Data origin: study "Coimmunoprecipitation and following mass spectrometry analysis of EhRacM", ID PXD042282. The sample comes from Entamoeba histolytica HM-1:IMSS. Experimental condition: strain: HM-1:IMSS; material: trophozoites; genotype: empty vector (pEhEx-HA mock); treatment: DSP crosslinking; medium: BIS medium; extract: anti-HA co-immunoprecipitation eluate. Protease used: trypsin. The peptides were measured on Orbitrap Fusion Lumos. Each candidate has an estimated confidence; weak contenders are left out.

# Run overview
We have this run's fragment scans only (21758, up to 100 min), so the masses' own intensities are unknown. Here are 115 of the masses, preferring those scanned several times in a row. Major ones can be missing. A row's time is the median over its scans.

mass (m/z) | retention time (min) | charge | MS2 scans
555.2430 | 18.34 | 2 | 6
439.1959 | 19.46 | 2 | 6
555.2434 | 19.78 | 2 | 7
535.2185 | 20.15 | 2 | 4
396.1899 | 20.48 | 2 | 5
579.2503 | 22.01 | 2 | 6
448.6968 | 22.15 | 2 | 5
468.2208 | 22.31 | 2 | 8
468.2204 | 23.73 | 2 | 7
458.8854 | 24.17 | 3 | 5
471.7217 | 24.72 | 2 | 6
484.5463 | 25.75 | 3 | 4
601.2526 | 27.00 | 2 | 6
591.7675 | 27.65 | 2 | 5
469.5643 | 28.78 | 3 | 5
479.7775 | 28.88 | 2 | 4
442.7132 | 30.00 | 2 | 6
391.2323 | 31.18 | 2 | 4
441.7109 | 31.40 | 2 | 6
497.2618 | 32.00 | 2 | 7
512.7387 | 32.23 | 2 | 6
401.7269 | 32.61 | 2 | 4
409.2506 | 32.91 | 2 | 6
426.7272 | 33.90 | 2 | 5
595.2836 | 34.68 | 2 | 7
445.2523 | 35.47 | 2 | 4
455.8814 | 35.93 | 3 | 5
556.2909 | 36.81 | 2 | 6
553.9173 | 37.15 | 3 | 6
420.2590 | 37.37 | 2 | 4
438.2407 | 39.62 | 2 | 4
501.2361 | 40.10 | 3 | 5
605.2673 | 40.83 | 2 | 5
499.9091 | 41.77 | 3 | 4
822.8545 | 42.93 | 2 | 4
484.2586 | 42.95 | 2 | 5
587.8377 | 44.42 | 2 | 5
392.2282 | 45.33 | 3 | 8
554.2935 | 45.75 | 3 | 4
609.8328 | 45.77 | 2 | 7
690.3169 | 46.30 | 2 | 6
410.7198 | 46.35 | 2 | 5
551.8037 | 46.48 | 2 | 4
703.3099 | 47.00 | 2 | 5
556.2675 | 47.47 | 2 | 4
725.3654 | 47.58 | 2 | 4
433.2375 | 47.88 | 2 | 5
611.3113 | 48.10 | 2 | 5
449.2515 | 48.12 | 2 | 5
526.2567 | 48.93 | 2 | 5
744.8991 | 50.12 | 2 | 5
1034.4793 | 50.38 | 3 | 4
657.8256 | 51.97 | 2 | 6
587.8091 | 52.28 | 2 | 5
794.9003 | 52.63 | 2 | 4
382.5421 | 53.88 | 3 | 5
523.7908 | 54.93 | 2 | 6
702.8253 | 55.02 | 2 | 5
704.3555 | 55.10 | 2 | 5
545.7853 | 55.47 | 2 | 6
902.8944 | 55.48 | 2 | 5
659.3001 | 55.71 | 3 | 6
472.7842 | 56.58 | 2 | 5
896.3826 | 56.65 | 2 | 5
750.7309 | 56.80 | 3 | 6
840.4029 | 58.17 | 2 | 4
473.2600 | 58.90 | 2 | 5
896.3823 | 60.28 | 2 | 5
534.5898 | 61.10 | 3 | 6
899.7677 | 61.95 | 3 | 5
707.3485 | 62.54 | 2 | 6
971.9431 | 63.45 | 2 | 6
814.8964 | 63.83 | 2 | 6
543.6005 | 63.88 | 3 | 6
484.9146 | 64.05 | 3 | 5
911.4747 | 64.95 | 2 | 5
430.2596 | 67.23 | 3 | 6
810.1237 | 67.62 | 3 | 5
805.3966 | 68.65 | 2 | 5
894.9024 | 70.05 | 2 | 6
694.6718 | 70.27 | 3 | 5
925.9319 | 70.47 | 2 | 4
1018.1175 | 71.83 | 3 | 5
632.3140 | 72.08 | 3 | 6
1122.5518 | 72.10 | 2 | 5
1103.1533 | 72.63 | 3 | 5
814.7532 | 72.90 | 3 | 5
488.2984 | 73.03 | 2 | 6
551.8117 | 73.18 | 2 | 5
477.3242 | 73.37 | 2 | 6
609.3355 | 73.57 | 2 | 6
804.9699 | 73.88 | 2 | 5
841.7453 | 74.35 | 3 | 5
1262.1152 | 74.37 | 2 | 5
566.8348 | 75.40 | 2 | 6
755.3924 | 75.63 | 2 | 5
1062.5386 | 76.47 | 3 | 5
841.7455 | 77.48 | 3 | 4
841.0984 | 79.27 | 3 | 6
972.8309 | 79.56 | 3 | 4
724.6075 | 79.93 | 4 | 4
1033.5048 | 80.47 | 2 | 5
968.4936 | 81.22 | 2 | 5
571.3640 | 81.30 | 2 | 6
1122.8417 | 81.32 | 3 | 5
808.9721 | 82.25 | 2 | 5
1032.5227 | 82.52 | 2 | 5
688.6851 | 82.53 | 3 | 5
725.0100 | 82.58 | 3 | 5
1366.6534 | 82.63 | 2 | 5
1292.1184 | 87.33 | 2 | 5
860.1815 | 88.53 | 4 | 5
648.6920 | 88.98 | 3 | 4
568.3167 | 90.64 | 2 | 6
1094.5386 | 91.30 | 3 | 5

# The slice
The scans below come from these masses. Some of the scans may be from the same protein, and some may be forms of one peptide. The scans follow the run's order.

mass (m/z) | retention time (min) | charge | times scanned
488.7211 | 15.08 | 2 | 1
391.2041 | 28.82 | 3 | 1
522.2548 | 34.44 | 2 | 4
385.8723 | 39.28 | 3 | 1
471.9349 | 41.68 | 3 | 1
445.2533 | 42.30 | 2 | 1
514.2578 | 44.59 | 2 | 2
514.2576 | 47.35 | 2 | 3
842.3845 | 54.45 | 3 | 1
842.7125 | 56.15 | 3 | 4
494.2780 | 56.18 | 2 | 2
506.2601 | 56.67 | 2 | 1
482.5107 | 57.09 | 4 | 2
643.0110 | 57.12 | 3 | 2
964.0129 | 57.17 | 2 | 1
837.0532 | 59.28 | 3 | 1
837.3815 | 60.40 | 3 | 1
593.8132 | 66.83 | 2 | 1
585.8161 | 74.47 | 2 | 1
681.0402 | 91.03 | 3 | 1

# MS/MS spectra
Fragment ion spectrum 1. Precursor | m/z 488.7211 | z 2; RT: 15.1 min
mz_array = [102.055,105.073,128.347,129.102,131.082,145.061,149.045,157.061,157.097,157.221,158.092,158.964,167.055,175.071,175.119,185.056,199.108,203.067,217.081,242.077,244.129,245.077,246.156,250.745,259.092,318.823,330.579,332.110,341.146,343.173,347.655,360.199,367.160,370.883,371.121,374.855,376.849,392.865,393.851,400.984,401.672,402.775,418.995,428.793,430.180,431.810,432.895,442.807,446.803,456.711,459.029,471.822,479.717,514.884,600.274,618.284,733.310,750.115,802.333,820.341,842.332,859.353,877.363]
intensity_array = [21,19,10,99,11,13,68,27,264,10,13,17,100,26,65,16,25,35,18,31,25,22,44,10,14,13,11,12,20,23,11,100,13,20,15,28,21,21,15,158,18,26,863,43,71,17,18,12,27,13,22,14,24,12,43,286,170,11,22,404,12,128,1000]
First choice: VGSDEENAR [99%]
Protein: Malate dehydrogenase, putative (EHI_165350, C4M213)
Identified fragments:
ion	m/z
y1	175.12
y2	246.16
y3	360.20
y5	618.28
y6	733.31
y6++	367.16
y7	820.34
y8	877.36
b2	157.10
b3	244.13
y1-NH3	158.09
y3-NH3	343.17
y5-H2O	600.27
y7-H2O++	401.67
y8-H2O	859.35
y8-H2O++	430.18
b4-H2O	341.15
a2	129.10
precursor-H2O++	479.72
internal-GS	145.06
internal-SD-CO	175.07
internal-SD-H2O	185.06
internal-SD	203.07
internal-DE-CO	217.08
internal-DE	245.08
internal-EE	259.09
internal-SDE	332.11
imm. E	102.06

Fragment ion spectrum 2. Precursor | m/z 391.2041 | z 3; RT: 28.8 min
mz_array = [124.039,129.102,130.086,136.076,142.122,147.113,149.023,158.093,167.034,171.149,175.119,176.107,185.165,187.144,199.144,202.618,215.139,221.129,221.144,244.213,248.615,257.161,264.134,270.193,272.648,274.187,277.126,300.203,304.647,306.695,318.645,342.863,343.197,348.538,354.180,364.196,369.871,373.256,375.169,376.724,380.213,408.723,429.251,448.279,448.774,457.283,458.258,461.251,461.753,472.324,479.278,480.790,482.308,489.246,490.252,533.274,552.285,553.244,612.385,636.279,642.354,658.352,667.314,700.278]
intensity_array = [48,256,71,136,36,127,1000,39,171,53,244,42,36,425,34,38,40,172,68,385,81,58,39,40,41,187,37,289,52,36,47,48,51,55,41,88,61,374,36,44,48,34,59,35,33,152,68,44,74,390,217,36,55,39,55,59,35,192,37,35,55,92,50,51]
First choice: KYGM[+15.9949]GM[+15.9949]VVVR [99%]
Protein: Malate dehydrogenase, putative (EHI_165350, C4M213)
Identified fragments:
ion	m/z
y1	175.12
y2	274.19
y3	373.26
y4	472.32
b4++	248.62
b5	553.24
b5++	277.13
b6	700.28
y1-NH3	158.09
y2-NH3	257.16
y6-CH4SO	612.39
b5-CH4SO	489.25
b6-CH4SO	636.28
precursor-CH4SO+++	369.87
imm. Y	136.08

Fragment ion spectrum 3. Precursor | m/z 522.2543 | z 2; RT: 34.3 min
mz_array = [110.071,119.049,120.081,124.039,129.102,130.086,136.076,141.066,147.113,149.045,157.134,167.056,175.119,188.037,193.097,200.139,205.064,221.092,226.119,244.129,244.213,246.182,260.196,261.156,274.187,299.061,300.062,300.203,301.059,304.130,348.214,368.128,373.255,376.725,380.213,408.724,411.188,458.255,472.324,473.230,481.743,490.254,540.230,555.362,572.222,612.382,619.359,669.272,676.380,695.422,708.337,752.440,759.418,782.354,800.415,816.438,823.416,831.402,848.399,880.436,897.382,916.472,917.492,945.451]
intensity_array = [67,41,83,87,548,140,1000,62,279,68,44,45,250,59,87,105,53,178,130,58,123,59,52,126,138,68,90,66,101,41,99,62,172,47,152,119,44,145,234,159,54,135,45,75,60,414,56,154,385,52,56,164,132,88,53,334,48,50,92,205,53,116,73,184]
Compared with scan 2, this peptide measures about 128.10 Da lighter. Recurring here: scan 2's y1, y2, y3 and y4.
First choice: YGM[+15.9949]GM[+15.9949]VVVR [99%]
Protein: Malate dehydrogenase, putative (EHI_165350, C4M213)
Identified fragments:
ion	m/z
y1	175.12
y2	274.19
y3	373.26
y4	472.32
y5	619.36
y6	676.38
y7	823.42
y8	880.44
b2	221.09
b3	368.13
y5-CH4SO	555.36
y6-CH4SO	612.38
y7-CH4SO	759.42
y8-CH4SO	816.44
b3-CH4SO	304.13
a2	193.10
precursor-CH4SO++	490.25
imm. Y	136.08

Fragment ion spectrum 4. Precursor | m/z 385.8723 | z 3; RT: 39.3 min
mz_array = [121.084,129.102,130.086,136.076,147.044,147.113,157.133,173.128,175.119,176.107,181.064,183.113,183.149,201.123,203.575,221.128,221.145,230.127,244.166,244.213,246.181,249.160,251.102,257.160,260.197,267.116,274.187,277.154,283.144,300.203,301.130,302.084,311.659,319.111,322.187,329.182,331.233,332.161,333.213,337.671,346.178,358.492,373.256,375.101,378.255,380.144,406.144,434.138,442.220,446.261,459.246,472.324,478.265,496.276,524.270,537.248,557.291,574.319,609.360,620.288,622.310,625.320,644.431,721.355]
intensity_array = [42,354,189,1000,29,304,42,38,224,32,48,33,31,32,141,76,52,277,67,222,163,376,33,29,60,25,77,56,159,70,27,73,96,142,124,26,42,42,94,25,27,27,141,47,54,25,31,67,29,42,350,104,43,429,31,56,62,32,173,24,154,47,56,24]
Relative to scan 2, this peptide measures about 16.00 Da lighter. Recurring here: scan 2's y1, y2, y3 and y4. Shifted by that mass: scan 2's b5 to 537.25.
First choice: KYGMGM[+15.9949]VVVR [95%]
Protein: Malate dehydrogenase, putative (EHI_165350, C4M213)
Identified fragments:
ion	m/z
y1	175.12
y2	274.19
y3	373.26
y4	472.32
b5	537.25
y2-NH3	257.16
b3-NH3	332.16
b6-CH4SO	620.29
internal-M[+15.9949]VV	346.18
imm. Y	136.08

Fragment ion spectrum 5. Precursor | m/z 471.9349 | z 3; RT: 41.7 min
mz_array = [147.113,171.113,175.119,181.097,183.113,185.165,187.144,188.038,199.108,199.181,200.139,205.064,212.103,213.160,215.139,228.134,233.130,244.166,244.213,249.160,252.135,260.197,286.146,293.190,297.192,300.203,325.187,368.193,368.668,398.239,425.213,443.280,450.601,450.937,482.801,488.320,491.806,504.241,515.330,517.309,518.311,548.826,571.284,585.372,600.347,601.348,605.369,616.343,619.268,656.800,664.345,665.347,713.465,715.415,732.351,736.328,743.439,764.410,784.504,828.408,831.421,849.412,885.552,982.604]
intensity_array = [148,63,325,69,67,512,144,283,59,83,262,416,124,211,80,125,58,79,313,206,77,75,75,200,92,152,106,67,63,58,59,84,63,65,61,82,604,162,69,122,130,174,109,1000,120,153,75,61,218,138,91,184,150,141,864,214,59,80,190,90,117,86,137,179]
First choice: GM[+15.9949]INPTAKPSIIR [99%]
Protein: Malate dehydrogenase, putative (EHI_165350, C4M213)
Identified fragments:
ion	m/z
y1	175.12
y4	488.32
y5	585.37
y5++	293.19
y6	713.47
y7	784.50
y8	885.55
y8++	443.28
y9	982.60
y9++	491.81
y10++	548.83
y11++	605.37
b2	205.06
y9-H2O++	482.80
b4-CH4SO	368.19
precursor-CH4SO+++	450.60
internal-AKP	297.19
internal-INP	325.19
internal-PTAK	398.24
precursor-CH4SO+++ M+1	450.94
Another precursor seems to contribute: LVLDEAER, charge 2, m/z 472.76; its peaks: b2 213.16, y4 504.24, y5 619.27, y6 732.35, y7 831.42

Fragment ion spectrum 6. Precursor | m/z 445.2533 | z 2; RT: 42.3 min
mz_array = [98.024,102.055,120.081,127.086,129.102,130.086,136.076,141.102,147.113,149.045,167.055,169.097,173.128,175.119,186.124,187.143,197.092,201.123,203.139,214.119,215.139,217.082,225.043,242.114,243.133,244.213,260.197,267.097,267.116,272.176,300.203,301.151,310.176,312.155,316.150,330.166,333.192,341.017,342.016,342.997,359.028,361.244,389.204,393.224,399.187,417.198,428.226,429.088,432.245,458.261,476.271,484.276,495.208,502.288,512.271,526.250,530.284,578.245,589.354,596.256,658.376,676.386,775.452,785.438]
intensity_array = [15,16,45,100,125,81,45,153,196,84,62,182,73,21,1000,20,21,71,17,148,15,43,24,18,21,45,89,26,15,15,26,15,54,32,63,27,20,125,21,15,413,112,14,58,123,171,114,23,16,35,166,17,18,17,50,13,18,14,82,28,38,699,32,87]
First choice: NVSIDTIK [99%]
Protein: Malate dehydrogenase, putative (EHI_165350, C4M213)
Identified fragments:
ion	m/z
y1	147.11
y2	260.20
y3	361.24
y4	476.27
y5	589.35
y6	676.39
y7	775.45
b2	214.12
b3	301.15
y1-H2O	129.10
y1-NH3	130.09
y4-H2O	458.26
y6-H2O	658.38
b2-NH3	197.09
a2	186.12
internal-SI-CO	173.13
internal-TI-CO	187.14
internal-SI	201.12
internal-TI	215.14
internal-DT	217.08
internal-IDT-H2O	312.16
internal-SID	316.15
internal-IDT	330.17
internal-SIDT	417.20

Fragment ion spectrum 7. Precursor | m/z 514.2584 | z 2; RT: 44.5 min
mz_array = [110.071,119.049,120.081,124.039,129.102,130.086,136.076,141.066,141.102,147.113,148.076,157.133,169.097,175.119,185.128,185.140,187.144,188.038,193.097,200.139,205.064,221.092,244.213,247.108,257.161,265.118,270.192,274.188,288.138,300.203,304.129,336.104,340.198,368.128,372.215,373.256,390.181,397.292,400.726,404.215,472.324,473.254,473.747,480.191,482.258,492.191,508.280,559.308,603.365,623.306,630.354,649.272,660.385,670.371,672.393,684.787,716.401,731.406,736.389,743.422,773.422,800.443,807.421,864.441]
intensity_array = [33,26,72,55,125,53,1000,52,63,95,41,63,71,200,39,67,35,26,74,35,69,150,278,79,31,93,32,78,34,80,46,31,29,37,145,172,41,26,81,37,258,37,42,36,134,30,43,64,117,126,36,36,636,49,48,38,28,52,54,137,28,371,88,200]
Against scan 3, the neutral mass is about 15.99 Da lighter. The peaks in common include scan 3's b2, b3, y1, y2, y3 and y4. Shifted by that mass: scan 3's y5 to 603.37, y6 to 660.39, y7 to 807.42, y8 to 864.44.
First choice: YGM[+15.9949]GMVVVR [99%]
Protein: Malate dehydrogenase, putative (EHI_165350, C4M213)
Identified fragments:
ion	m/z
y1	175.12
y2	274.19
y3	373.26
y4	472.32
y5	603.37
y6	660.39
y7	807.42
y7++	404.22
y8	864.44
b2	221.09
b3	368.13
y2-NH3	257.16
y7-CH4SO	743.42
y7-CH4SO++	372.22
y8-CH4SO	800.44
b3-CH4SO	304.13
b5-CH4SO	492.19
a2	193.10
precursor-CH4SO++	482.26
internal-GM[+15.9949]	205.06
internal-GMV	288.14
internal-M[+15.9949]GM	336.10
imm. Y	136.08

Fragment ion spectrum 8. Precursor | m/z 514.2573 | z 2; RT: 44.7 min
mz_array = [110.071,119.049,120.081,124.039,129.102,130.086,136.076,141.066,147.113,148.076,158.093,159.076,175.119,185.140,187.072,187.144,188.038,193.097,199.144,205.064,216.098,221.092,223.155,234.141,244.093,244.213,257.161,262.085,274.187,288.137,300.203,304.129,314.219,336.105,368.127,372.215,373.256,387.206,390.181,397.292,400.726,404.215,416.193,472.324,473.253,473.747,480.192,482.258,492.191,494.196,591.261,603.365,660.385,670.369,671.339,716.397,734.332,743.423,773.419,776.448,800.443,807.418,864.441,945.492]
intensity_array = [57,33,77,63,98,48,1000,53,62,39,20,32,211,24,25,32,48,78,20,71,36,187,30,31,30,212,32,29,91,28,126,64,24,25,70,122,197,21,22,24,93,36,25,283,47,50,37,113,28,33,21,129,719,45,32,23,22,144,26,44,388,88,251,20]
The same precursor as scan 7 and at about the same time. Shared peaks include scan 7's y2, y3, y4, y5, y6, y7, y7++ and y8.
First choice: YGM[+15.9949]GMVVVR [99%]
Protein: Malate dehydrogenase, putative (EHI_165350, C4M213)
Identified fragments:
ion	m/z
y1	175.12
y2	274.19
y3	373.26
y4	472.32
y5	603.37
y6	660.39
y7	807.42
y7++	404.22
y8	864.44
b2	221.09
b3	368.13
y1-NH3	158.09
y2-NH3	257.16
y7-CH4SO	743.42
y7-CH4SO++	372.22
y8-CH4SO	800.44
b3-CH4SO	304.13
b5-CH4SO	492.19
b6-CH4SO	591.26
a2	193.10
precursor-CH4SO++	482.26
internal-VV	199.14
internal-GM[+15.9949]	205.06
internal-GM[+15.9949]G	262.09
internal-GMV	288.14
internal-M[+15.9949]GM	336.11
internal-GMVV	387.21
imm. Y	136.08

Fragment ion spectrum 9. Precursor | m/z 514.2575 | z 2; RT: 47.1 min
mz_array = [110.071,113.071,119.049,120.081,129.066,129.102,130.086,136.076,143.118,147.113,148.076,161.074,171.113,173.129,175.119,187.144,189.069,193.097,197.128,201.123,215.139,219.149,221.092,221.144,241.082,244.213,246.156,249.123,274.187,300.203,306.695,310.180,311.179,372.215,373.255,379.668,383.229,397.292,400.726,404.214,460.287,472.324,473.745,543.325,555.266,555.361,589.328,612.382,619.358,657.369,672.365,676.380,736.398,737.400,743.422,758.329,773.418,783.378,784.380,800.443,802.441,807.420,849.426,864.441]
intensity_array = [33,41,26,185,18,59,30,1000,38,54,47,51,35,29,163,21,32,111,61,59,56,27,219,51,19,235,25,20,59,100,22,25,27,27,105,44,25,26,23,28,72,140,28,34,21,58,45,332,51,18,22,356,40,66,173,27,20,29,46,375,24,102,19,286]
Same precursor as scan 8, but 2 min later. A modification may sit on another residue here, which would move the fragments between the two sites. Shared peaks include scan 8's b2, y1, y2, y3, y4, y7, y7++ and y8.
First choice: YGMGM[+15.9949]VVVR [99%]
Protein: Malate dehydrogenase, putative (EHI_165350, C4M213)
Identified fragments:
ion	m/z
y1	175.12
y2	274.19
y3	373.26
y4	472.32
y5	619.36
y5++	310.18
y6	676.38
y7	807.42
y7++	404.21
y8	864.44
b2	221.09
y5-CH4SO	555.36
y6-CH4SO	612.38
y7-CH4SO	743.42
y7-CH4SO++	372.22
y8-CH4SO	800.44
a2	193.10
internal-GM-CO	161.07
internal-GM	189.07
imm. Y	136.08

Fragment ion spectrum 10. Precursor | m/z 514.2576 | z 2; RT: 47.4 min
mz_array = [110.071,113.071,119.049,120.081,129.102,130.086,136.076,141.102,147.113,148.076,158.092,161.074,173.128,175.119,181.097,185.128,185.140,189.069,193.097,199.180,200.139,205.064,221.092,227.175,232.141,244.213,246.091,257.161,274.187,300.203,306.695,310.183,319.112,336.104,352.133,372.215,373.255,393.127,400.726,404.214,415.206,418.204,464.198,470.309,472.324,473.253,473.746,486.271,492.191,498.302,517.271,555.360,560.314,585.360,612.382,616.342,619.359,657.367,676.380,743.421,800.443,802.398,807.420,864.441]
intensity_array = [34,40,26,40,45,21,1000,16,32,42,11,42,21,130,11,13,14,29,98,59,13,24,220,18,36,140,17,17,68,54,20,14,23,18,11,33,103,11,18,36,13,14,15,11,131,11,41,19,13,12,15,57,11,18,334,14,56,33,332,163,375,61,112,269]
Same precursor as scan 9 and at about the same time. Recurring here: that scan's y3, y4, y5, y5++, y6, y7, y7++ and y8.
First choice: YGMGM[+15.9949]VVVR [99%]
Protein: Malate dehydrogenase, putative (EHI_165350, C4M213)
Identified fragments:
ion	m/z
y1	175.12
y2	274.19
y3	373.26
y4	472.32
y5	619.36
y5++	310.18
y6	676.38
y7	807.42
y7++	404.21
y8	864.44
b2	221.09
b3	352.13
y1-NH3	158.09
y2-NH3	257.16
y5-CH4SO	555.36
y6-CH4SO	612.38
y7-CH4SO	743.42
y7-CH4SO++	372.22
y8-CH4SO	800.44
b5-CH4SO	492.19
a2	193.10
internal-GM-CO	161.07
internal-GM	189.07
internal-GM[+15.9949]	205.06
internal-GMG	246.09
internal-MGM[+15.9949]	336.10
internal-GMGM[+15.9949]	393.13
imm. Y	136.08

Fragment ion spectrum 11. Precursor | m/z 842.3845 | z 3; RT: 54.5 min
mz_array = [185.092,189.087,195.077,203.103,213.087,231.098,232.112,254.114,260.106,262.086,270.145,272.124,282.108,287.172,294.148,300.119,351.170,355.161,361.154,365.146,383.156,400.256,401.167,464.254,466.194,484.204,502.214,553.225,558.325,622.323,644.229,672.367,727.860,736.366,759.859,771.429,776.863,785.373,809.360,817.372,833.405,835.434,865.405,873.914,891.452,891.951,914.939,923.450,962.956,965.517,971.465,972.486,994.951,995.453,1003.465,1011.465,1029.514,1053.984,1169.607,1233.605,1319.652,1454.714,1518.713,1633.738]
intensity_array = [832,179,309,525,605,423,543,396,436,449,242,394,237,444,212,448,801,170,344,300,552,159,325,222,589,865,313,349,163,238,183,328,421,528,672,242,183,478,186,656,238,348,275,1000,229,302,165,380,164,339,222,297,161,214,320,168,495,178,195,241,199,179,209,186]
First choice: ETSTTC[+57.0215]VLDGNNGFGHVNGTIGM[+15.9949]K [99%]
Protein: Malate dehydrogenase, putative (EHI_165350, C4M213)
Identified fragments:
ion	m/z
y2	294.15
y3	351.17
y4	464.25
y6	622.32
y7	736.37
y8	835.43
y9	972.49
y10	1029.51
y12	1233.61
y15	1518.71
y15++	759.86
y16	1633.74
y16++	817.37
y17++	873.91
y18++	923.45
y19++	1003.47
y20++	1053.98
b2	231.10
y3-CH4SO	287.17
y4-CH4SO	400.26
y6-CH4SO	558.33
y7-CH4SO	672.37
y10-CH4SO	965.52
y12-CH4SO	1169.61
y15-CH4SO	1454.71
y15-CH4SO++	727.86
y16-CH4SO++	785.37
y17-NH3++	865.41
y18-CH4SO++	891.45
y18-NH3++	914.94
y19-CH4SO++	971.47
y19-NH3++	994.95
b2-H2O	213.09
b3-H2O	300.12
b4-H2O	401.17
b5-H2O	502.21
a2	203.10
internal-TS	189.09
internal-C[+57.0215]V-CO	232.11
internal-C[+57.0215]V	260.11
internal-TC[+57.0215]	262.09
internal-TC[+57.0215]V	361.15
y18-CH4SO++ M+1	891.95
y19-NH3++ M+1	995.45

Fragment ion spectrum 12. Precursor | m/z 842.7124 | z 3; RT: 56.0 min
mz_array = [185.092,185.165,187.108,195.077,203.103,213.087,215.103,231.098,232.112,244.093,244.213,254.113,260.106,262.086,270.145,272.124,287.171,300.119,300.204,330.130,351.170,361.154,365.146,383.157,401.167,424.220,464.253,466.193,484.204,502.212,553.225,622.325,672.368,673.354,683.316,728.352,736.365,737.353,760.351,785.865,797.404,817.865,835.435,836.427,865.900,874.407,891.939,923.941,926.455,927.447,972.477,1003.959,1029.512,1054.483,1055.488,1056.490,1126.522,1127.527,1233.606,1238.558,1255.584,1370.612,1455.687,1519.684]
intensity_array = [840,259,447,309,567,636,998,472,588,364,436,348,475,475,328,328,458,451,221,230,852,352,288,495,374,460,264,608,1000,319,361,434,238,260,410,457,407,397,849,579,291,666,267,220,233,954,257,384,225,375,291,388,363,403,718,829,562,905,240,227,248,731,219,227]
Against scan 11, the neutral mass is about 0.98 Da heavier. Recurring here: scan 11's b2, y3, y4, y6, y7, y8, y10 and y12. Moved by the same mass, divided by the ion's charge: that scan's y15 to 1519.68, y15++ to 760.35, y16++ to 817.87, y17++ to 874.41, y18++ to 923.94.
First choice: ETSTTC[+57.0215]VLDGNN[+0.9840]GFGHVNGTIGM[+15.9949]K [80%]; ETSTTC[+57.0215]VLDGN[+0.9840]NGFGHVNGTIGM[+15.9949]K [15%]
Protein: Malate dehydrogenase, putative (EHI_165350, C4M213)
Identified fragments (best match):
ion	m/z
y3	351.17
y4	464.25
y6	622.33
y7	736.37
y8	835.44
y10	1029.51
y12	1233.61
y15	1519.68
y15++	760.35
y16++	817.87
y17++	874.41
y18++	923.94
y19++	1003.96
y20++	1054.48
b2	231.10
y3-CH4SO	287.17
y7-CH4SO	672.37
y15-CH4SO++	728.35
y16-CH4SO++	785.87
y17-NH3++	865.90
y18-CH4SO++	891.94
b2-H2O	213.09
b3-H2O	300.12
b4-H2O	401.17
b5-H2O	502.21
a2	203.10
internal-TC[+57.0215]V	361.15

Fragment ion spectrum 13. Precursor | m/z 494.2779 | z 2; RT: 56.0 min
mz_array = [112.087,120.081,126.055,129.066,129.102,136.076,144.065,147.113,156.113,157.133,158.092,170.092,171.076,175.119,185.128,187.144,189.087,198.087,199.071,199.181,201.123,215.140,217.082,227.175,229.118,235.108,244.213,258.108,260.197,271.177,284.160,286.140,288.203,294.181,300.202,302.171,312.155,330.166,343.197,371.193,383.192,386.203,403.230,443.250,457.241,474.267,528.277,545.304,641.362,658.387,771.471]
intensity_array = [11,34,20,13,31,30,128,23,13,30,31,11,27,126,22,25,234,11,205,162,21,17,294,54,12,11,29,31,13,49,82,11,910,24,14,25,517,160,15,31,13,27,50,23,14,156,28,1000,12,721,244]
First choice: DTLIAADLR [99%]
Protein: Malate dehydrogenase, putative (EHI_165350, C4M213)
Identified fragments:
ion	m/z
y1	175.12
y2	288.20
y3	403.23
y4	474.27
y5	545.30
y6	658.39
y7	771.47
b2	217.08
b3	330.17
b4	443.25
y1-NH3	158.09
y2-NH3	271.18
y3-NH3	386.20
y4-NH3	457.24
y5-NH3	528.28
y6-NH3	641.36
b2-H2O	199.07
b3-H2O	312.16
a2	189.09
a3	302.17
internal-IA-CO	157.13
internal-IA	185.13
internal-TL-CO	187.14
internal-LI-CO	199.18
internal-DL-CO	201.12
internal-TL	215.14
internal-LI	227.18
internal-DL	229.12
internal-AAD	258.11
internal-IAAD	371.19
imm. R-NH3	112.09

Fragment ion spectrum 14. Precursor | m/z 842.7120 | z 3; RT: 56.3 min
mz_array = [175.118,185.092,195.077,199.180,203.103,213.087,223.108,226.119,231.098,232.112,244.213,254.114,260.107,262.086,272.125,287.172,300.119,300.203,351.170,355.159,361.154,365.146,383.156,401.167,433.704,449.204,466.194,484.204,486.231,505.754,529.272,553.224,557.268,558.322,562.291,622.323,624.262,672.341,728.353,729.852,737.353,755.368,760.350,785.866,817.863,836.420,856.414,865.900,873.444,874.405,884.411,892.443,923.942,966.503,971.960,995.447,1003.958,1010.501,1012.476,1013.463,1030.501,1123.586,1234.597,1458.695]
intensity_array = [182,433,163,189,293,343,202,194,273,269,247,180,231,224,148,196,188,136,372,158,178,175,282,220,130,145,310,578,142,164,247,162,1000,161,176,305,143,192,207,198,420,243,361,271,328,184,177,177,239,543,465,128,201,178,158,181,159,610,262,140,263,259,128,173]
Against scan 11, this peptide measures about 0.98 Da heavier. Recurring here: that scan's b2, y3 and y6. Shifted by that mass, divided by the ion's charge: that scan's y7 to 737.35, y8 to 836.42, y10 to 1030.50, y12 to 1234.60, y15++ to 760.35.
First choice: ETSTTC[+57.0215]VLDGNNGFGHVN[+0.9840]GTIGM[+15.9949]K [99%]
Protein: Malate dehydrogenase, putative (EHI_165350, C4M213)
Identified fragments:
ion	m/z
y3	351.17
y6	622.32
y7	737.35
y8	836.42
y10	1030.50
y12	1234.60
y15++	760.35
y16++	817.86
y17++	874.41
y18++	923.94
y19++	1003.96
b2	231.10
y3-CH4SO	287.17
y6-CH4SO	558.32
y10-CH4SO	966.50
y15-CH4SO++	728.35
y16-CH4SO++	785.87
y17-NH3++	865.90
y19-CH4SO++	971.96
y19-NH3++	995.45
b2-H2O	213.09
b3-H2O	300.12
b4-H2O	401.17
a2	203.10
internal-VN[+0.9840]G	272.13
internal-TC[+57.0215]V	361.15

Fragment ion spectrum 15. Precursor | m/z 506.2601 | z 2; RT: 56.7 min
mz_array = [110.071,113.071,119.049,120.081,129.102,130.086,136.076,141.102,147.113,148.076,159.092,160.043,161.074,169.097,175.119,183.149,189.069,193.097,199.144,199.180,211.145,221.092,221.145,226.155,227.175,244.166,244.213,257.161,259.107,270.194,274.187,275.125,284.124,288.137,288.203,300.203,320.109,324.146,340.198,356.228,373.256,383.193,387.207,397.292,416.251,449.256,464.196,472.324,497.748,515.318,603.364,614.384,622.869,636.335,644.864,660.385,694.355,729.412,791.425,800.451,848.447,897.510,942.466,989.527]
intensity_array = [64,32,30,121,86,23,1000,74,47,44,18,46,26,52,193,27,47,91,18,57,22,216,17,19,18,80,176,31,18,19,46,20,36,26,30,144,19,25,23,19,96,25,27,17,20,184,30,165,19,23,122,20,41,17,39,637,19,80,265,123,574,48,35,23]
Against scan 8, the neutral mass is about 15.99 Da lighter. Recurring here: scan 8's b2, y1, y2, y3, y4, y5 and y6. Shifted by that mass: that scan's y7 to 791.43, y8 to 848.45.
First choice: YGMGMVVVR [99%]
Protein: Malate dehydrogenase, putative (EHI_165350, C4M213)
Identified fragments:
ion	m/z
y1	175.12
y2	274.19
y3	373.26
y4	472.32
y5	603.36
y6	660.39
y7	791.43
y8	848.45
b2	221.09
y2-NH3	257.16
y3-NH3	356.23
a2	193.10
precursor-NH3++	497.75
internal-GM-CO	161.07
internal-GM	189.07
internal-VV	199.14
internal-GMV	288.14
internal-MGM	320.11
internal-GMVV	387.21
imm. Y	136.08

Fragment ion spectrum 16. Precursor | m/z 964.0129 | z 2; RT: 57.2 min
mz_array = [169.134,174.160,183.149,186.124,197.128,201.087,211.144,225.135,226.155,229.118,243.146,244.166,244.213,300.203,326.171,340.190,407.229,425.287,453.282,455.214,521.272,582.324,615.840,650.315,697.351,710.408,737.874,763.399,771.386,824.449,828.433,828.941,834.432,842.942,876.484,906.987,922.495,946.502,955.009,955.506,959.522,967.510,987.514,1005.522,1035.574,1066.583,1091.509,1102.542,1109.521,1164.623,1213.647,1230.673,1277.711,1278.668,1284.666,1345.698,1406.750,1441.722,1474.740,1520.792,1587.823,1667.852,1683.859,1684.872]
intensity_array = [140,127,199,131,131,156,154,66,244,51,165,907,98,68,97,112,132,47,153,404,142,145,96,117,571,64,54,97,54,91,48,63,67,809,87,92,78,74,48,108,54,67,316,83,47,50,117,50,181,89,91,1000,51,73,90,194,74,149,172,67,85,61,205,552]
First choice: GGKPIEDPKELLENYPK [99%]
Protein: Malate dehydrogenase, putative (EHI_165350, C4M213)
Identified fragments:
ion	m/z
y2	244.17
y3	407.23
y4	521.27
y5	650.32
y6	763.40
y7	876.48
y8	1005.52
y10	1230.67
y10++	615.84
y11	1345.70
y12	1474.74
y12++	737.87
y13	1587.82
y14	1684.87
y14++	842.94
y15++	906.99
b3	243.15
b5	453.28
b6	582.32
b7	697.35
b9	922.50
b11	1164.62
b12	1277.71
b13	1406.75
b14	1520.79
b15	1683.86
y2-H2O	226.16
y8-H2O	987.51
y10-NH3	1213.65
y14-NH3	1667.85
y14-NH3++	834.43
b3-H2O	225.14
a5	425.29
precursor-H2O++	955.01
precursor-NH3++	955.51
internal-PI-CO	183.15
internal-GK	186.12
internal-PI	211.14
internal-PIED	455.21
internal-PKELLE	710.41

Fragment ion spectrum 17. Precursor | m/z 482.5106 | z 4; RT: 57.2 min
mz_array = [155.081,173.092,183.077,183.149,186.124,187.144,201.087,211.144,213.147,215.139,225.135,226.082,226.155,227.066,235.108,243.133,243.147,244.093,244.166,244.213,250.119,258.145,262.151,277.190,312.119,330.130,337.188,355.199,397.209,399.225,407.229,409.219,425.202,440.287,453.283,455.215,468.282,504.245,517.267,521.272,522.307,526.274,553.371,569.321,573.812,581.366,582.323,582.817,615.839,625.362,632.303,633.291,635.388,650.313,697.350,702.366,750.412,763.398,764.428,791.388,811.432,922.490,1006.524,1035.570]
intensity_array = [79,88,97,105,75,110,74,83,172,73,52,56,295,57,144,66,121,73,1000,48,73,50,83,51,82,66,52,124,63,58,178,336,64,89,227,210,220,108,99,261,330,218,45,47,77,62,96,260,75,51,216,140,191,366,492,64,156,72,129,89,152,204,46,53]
The same neutral mass as scan 16, in a different charge state and at about the same time. Shared peaks include scan 16's b7, b9, y2, y3, y4, y5, y6 and y10++.
First choice: GGKPIEDPKELLENYPK [99%]
Protein: Malate dehydrogenase, putative (EHI_165350, C4M213)
Identified fragments:
ion	m/z
y2	244.17
y3	407.23
y4	521.27
y5	650.31
y6	763.40
y10++	615.84
b3	243.15
b5	453.28
b6	582.32
b7	697.35
b9	922.49
b10++	526.27
b11++	582.82
y2-H2O	226.16
y4-NH3	504.25
y5-H2O	632.30
y5-NH3	633.29
b3-H2O	225.14
b10-H2O++	517.27
b11-H2O++	573.81
internal-PI-CO	183.15
internal-GK	186.12
internal-PI	211.14
internal-IE-CO	215.14
internal-EN-H2O	226.08
internal-IE	243.13
internal-EN	244.09
internal-KE	258.15
internal-PKE-H2O	337.19
internal-PKE	355.20
internal-PIED	455.22
internal-KPIE	468.28
internal-PKELL	581.37

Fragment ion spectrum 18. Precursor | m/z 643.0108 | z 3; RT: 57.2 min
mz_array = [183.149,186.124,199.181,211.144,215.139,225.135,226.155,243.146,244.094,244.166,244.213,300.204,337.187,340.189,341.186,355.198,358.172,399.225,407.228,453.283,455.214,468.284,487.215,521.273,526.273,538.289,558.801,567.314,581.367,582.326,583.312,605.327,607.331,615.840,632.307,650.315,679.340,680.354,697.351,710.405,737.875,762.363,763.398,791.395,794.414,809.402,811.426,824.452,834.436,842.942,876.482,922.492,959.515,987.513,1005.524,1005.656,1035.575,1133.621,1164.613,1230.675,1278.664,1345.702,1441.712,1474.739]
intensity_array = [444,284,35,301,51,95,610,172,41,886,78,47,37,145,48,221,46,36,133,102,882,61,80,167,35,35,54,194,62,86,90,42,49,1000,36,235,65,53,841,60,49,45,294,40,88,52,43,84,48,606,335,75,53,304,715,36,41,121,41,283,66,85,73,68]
Same neutral mass as scan 16, in a different charge state and at about the same time. The peaks in common include scan 16's y7, y8, y10, y10++, y11, y12, y12++ and y14++.
First choice: GGKPIEDPKELLENYPK [99%]
Protein: Malate dehydrogenase, putative (EHI_165350, C4M213)
Identified fragments:
ion	m/z
y2	244.17
y3	407.23
y4	521.27
y5	650.32
y6	763.40
y7	876.48
y8	1005.52
y9	1133.62
y9++	567.31
y10	1230.68
y10++	615.84
y11	1345.70
y12	1474.74
y12++	737.88
y14++	842.94
b3	243.15
b5	453.28
b6	582.33
b7	697.35
b9	922.49
b10++	526.27
y2-H2O	226.16
y5-H2O	632.31
y8-H2O	987.51
y9-NH3++	558.80
y10-NH3++	607.33
y14-NH3++	834.44
b3-H2O	225.14
b7-H2O	679.34
internal-PI-CO	183.15
internal-GK	186.12
internal-PI	211.14
internal-EN	244.09
internal-PKE-H2O	337.19
internal-PIE	340.19
internal-PKE	355.20
internal-PIED	455.21
internal-KPIE	468.28
internal-PKELL	581.37
internal-PKELLE	710.41

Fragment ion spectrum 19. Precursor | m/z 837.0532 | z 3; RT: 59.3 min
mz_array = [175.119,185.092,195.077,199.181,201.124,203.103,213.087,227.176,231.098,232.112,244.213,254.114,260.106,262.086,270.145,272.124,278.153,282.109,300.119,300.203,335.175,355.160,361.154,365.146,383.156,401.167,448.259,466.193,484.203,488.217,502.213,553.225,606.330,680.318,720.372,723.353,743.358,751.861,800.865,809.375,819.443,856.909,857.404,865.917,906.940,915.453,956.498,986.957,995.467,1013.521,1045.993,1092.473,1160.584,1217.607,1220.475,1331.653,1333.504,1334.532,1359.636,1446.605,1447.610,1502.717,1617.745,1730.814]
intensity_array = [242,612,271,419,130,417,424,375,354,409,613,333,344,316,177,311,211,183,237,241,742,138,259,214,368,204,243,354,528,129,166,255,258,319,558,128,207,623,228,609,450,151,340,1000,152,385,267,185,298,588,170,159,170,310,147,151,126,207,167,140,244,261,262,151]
Compared with scan 11, the neutral mass is about 15.99 Da lighter. Shared peaks include scan 11's b2. Moved by the same mass: that scan's y2 to 278.15, y3 to 335.18, y4 to 448.26, y6 to 606.33, y7 to 720.37.
First choice: ETSTTC[+57.0215]VLDGNNGFGHVNGTIGMK [99%]
Protein: Malate dehydrogenase, putative (EHI_165350, C4M213)
Identified fragments:
ion	m/z
y2	278.15
y3	335.18
y4	448.26
y6	606.33
y7	720.37
y8	819.44
y9	956.50
y10	1013.52
y11	1160.58
y12	1217.61
y13	1331.65
y14++	723.35
y15	1502.72
y15++	751.86
y16	1617.75
y16++	809.38
y17	1730.81
y17++	865.92
y18++	915.45
y19++	995.47
y20++	1045.99
b2	231.10
y16-NH3++	800.87
y17-H2O++	856.91
y17-NH3++	857.40
y18-NH3++	906.94
y19-NH3++	986.96
b2-H2O	213.09
b3-H2O	300.12
b4-H2O	401.17
b5-H2O	502.21
a2	203.10
internal-C[+57.0215]V-CO	232.11
internal-C[+57.0215]V	260.11
internal-TC[+57.0215]	262.09
internal-TC[+57.0215]V	361.15
internal-C[+57.0215]VLD	488.22

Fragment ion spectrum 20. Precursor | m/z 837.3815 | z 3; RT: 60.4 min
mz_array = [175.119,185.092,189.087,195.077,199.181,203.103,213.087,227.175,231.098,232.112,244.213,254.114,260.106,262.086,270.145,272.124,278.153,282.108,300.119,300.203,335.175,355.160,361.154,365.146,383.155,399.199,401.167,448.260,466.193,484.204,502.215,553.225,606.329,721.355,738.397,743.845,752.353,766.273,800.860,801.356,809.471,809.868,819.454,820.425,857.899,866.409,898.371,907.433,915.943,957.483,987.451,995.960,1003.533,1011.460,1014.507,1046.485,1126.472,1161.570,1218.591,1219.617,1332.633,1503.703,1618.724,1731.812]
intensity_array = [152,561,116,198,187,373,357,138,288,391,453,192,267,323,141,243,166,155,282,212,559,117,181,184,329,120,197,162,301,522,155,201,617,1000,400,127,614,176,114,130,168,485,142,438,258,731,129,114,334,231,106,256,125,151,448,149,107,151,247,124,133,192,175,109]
Compared with scan 19, this peptide measures about 0.98 Da heavier. Shared peaks include scan 19's b2, y2, y3, y4 and y6. Shifted by that mass: that scan's y7 to 721.36, y8 to 820.43, y9 to 957.48, y10 to 1014.51, y11 to 1161.57.
First choice: ETSTTC[+57.0215]VLDGNNGFGHVN[+0.9840]GTIGMK [99%]
Protein: Malate dehydrogenase, putative (EHI_165350, C4M213)
Identified fragments:
ion	m/z
y2	278.15
y3	335.18
y4	448.26
y6	606.33
y7	721.36
y8	820.43
y9	957.48
y10	1014.51
y11	1161.57
y12	1218.59
y13	1332.63
y15	1503.70
y15++	752.35
y16	1618.72
y16++	809.87
y17	1731.81
y17++	866.41
y18++	915.94
y19++	995.96
y20++	1046.49
b2	231.10
y15-NH3++	743.85
y16-H2O++	800.86
y16-NH3++	801.36
y17-NH3++	857.90
y18-NH3++	907.43
y19-NH3++	987.45
b2-H2O	213.09
b3-H2O	300.12
b4-H2O	401.17
b5-H2O	502.22
a2	203.10
internal-TS	189.09
internal-C[+57.0215]V-CO	232.11
internal-C[+57.0215]V	260.11
internal-TC[+57.0215]	262.09
internal-VN[+0.9840]G	272.12
internal-TC[+57.0215]V	361.15

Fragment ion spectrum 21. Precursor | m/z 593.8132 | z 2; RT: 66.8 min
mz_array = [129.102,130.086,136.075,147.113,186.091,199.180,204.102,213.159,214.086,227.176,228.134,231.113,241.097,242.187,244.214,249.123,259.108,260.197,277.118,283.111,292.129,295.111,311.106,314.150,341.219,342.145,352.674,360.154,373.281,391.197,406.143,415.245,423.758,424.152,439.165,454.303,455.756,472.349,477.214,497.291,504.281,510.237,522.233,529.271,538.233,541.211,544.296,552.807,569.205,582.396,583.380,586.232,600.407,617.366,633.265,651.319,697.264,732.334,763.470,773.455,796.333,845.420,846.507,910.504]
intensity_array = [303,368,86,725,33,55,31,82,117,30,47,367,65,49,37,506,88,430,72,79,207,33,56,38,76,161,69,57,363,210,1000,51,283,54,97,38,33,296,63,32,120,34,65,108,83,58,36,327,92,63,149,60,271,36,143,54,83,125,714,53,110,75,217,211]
First choice: EFM[+15.9949]YQVLLK [99%]
Protein: Malate dehydrogenase, putative (EHI_165350, C4M213)
Identified fragments:
ion	m/z
y1	147.11
y2	260.20
y3	373.28
y4	472.35
y5	600.41
y6	763.47
y7	910.50
y7++	455.76
b2	277.12
b3	424.15
y1-H2O	129.10
y1-NH3	130.09
y2-H2O	242.19
y5-NH3	583.38
y7-CH4SO	846.51
y7-CH4SO++	423.76
b2-H2O	259.11
b3-CH4SO	360.15
b3-H2O	406.14
b4-H2O	569.21
b5-H2O	697.26
b6-H2O	796.33
a2	249.12
internal-LL-CO	199.18
internal-VL	213.16
internal-LL	227.18
internal-QV	228.13
internal-M[+15.9949]Y-CO	283.11
internal-YQ	292.13
internal-FM[+15.9949]	295.11
internal-M[+15.9949]Y	311.11
internal-QVL	341.22
internal-YQV	391.20
internal-M[+15.9949]YQ	439.17
internal-QVLL	454.30
internal-YQVL	504.28
internal-M[+15.9949]YQV	538.23
internal-FM[+15.9949]YQ	586.23
imm. Y	136.08

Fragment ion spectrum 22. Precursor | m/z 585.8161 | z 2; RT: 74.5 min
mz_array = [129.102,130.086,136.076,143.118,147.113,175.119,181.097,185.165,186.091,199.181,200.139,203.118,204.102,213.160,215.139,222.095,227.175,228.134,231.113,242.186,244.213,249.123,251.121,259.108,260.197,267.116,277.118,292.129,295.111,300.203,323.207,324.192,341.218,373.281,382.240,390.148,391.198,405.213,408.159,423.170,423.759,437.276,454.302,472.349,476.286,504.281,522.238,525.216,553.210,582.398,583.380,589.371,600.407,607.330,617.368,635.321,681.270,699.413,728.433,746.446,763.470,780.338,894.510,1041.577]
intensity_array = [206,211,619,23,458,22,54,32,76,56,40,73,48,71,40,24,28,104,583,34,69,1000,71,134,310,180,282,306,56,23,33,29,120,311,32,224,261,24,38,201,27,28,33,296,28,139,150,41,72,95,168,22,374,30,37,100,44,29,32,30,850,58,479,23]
Against scan 21, the neutral mass is about 15.99 Da lighter. The peaks in common include scan 21's b2, y1, y2, y3, y4, y5 and y6. Shifted by that mass: scan 21's b3 to 408.16, y7 to 894.51.
First choice: EFMYQVLLK [99%]
Protein: Malate dehydrogenase, putative (EHI_165350, C4M213)
Identified fragments:
ion	m/z
y1	147.11
y2	260.20
y3	373.28
y4	472.35
y5	600.41
y6	763.47
y6++	382.24
y7	894.51
y8	1041.58
b2	277.12
b3	408.16
y1-H2O	129.10
y1-NH3	130.09
y2-H2O	242.19
y5-NH3	583.38
y6-NH3	746.45
b2-H2O	259.11
b3-H2O	390.15
b4-H2O	553.21
b5-H2O	681.27
b6-H2O	780.34
a2	249.12
internal-VL-CO	185.17
internal-LL-CO	199.18
internal-QV-CO	200.14
internal-VL	213.16
internal-LL	227.18
internal-QV	228.13
internal-MY-CO	267.12
internal-YQ	292.13
internal-MY	295.11
internal-QVL	341.22
internal-YQV	391.20
internal-MYQ	423.17
internal-QVLL	454.30
internal-YQVL	504.28
internal-MYQV	522.24
imm. Y	136.08

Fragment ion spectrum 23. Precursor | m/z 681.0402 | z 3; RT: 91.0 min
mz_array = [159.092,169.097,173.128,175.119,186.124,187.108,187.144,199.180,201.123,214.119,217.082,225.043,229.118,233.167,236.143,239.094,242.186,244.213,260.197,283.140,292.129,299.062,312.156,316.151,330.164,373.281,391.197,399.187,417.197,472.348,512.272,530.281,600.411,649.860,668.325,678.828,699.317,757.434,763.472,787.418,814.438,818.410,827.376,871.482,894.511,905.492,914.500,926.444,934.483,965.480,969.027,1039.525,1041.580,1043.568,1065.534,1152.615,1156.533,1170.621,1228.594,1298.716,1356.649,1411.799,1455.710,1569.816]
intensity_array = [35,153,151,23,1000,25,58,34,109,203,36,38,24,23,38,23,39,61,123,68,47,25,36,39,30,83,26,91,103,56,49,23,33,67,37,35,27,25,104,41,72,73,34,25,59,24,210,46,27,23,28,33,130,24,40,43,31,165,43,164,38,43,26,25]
Compared with scan 22, this peptide measures about 870.48 Da heavier. The peaks in common include that scan's y2, y3, y4, y5, y6, y7 and y8.
First choice: NVSIDTIKEFMYQVLLK [99%]
Protein: Malate dehydrogenase, putative (EHI_165350, C4M213)
Identified fragments:
ion	m/z
y2	260.20
y3	373.28
y3++	187.14
y4	472.35
y5	600.41
y6	763.47
y7	894.51
y8	1041.58
y9	1170.62
y10	1298.72
y10++	649.86
y11	1411.80
y13++	814.44
y15++	914.50
b2	214.12
b8	871.48
y2-H2O	242.19
y9-H2O	1152.62
y15-H2O++	905.49
b3-H2O	283.14
a2	186.12
internal-VS-H2O	169.10
internal-SI-CO	173.13
internal-VS	187.11
internal-SI	201.12
internal-DT	217.08
internal-ID	229.12
internal-YQ	292.13
internal-IDT-H2O	312.16
internal-SID	316.15
internal-IDT	330.16
internal-YQV	391.20
internal-SIDT	417.20

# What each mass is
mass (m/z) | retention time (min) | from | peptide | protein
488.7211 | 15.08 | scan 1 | VGSDEENAR | Malate dehydrogenase, putative (C4M213)
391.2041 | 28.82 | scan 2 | KYGM[+15.9949]GM[+15.9949]VVVR | Malate dehydrogenase, putative (C4M213)
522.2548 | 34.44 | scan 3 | YGM[+15.9949]GM[+15.9949]VVVR | Malate dehydrogenase, putative (C4M213)
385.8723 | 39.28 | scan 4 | KYGMGM[+15.9949]VVVR | Malate dehydrogenase, putative (C4M213)
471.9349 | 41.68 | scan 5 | GM[+15.9949]INPTAKPSIIR | Malate dehydrogenase, putative (C4M213)
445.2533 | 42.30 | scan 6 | NVSIDTIK | Malate dehydrogenase, putative (C4M213)
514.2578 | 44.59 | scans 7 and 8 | YGM[+15.9949]GMVVVR | Malate dehydrogenase, putative (C4M213)
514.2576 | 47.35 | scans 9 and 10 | YGMGM[+15.9949]VVVR | Malate dehydrogenase, putative (C4M213)
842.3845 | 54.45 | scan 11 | ETSTTC[+57.0215]VLDGNNGFGHVNGTIGM[+15.9949]K | Malate dehydrogenase, putative (C4M213)
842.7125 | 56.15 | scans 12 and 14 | ETSTTC[+57.0215]VLDGNNGFGHVN[+0.9840]GTIGM[+15.9949]K | Malate dehydrogenase, putative (C4M213)
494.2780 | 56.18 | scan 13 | DTLIAADLR | Malate dehydrogenase, putative (C4M213)
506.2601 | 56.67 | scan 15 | YGMGMVVVR | Malate dehydrogenase, putative (C4M213)
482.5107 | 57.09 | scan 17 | GGKPIEDPKELLENYPK | Malate dehydrogenase, putative (C4M213)
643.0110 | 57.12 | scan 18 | GGKPIEDPKELLENYPK | Malate dehydrogenase, putative (C4M213)
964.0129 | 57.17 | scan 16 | GGKPIEDPKELLENYPK | Malate dehydrogenase, putative (C4M213)
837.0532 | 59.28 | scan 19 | ETSTTC[+57.0215]VLDGNNGFGHVNGTIGMK | Malate dehydrogenase, putative (C4M213)
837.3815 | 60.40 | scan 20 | ETSTTC[+57.0215]VLDGNNGFGHVN[+0.9840]GTIGMK | Malate dehydrogenase, putative (C4M213)
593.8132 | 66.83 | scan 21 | EFM[+15.9949]YQVLLK | Malate dehydrogenase, putative (C4M213)
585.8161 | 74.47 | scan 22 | EFMYQVLLK | Malate dehydrogenase, putative (C4M213)
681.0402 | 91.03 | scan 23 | NVSIDTIKEFMYQVLLK | Malate dehydrogenase, putative (C4M213)

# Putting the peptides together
- Scans 1, 2, 3, 4, 5, 6, 7, 8, 9, 10, 11, 12, 13, 14, 15, 16, 17, 18, 19, 20, 21, 22 and 23: 10 peptides of Malate dehydrogenase, putative (EHI_165350, C4M213). These scans cover residues 8-33, 37-45, 66-102, 110-119 and 211-227 of its 365 residues.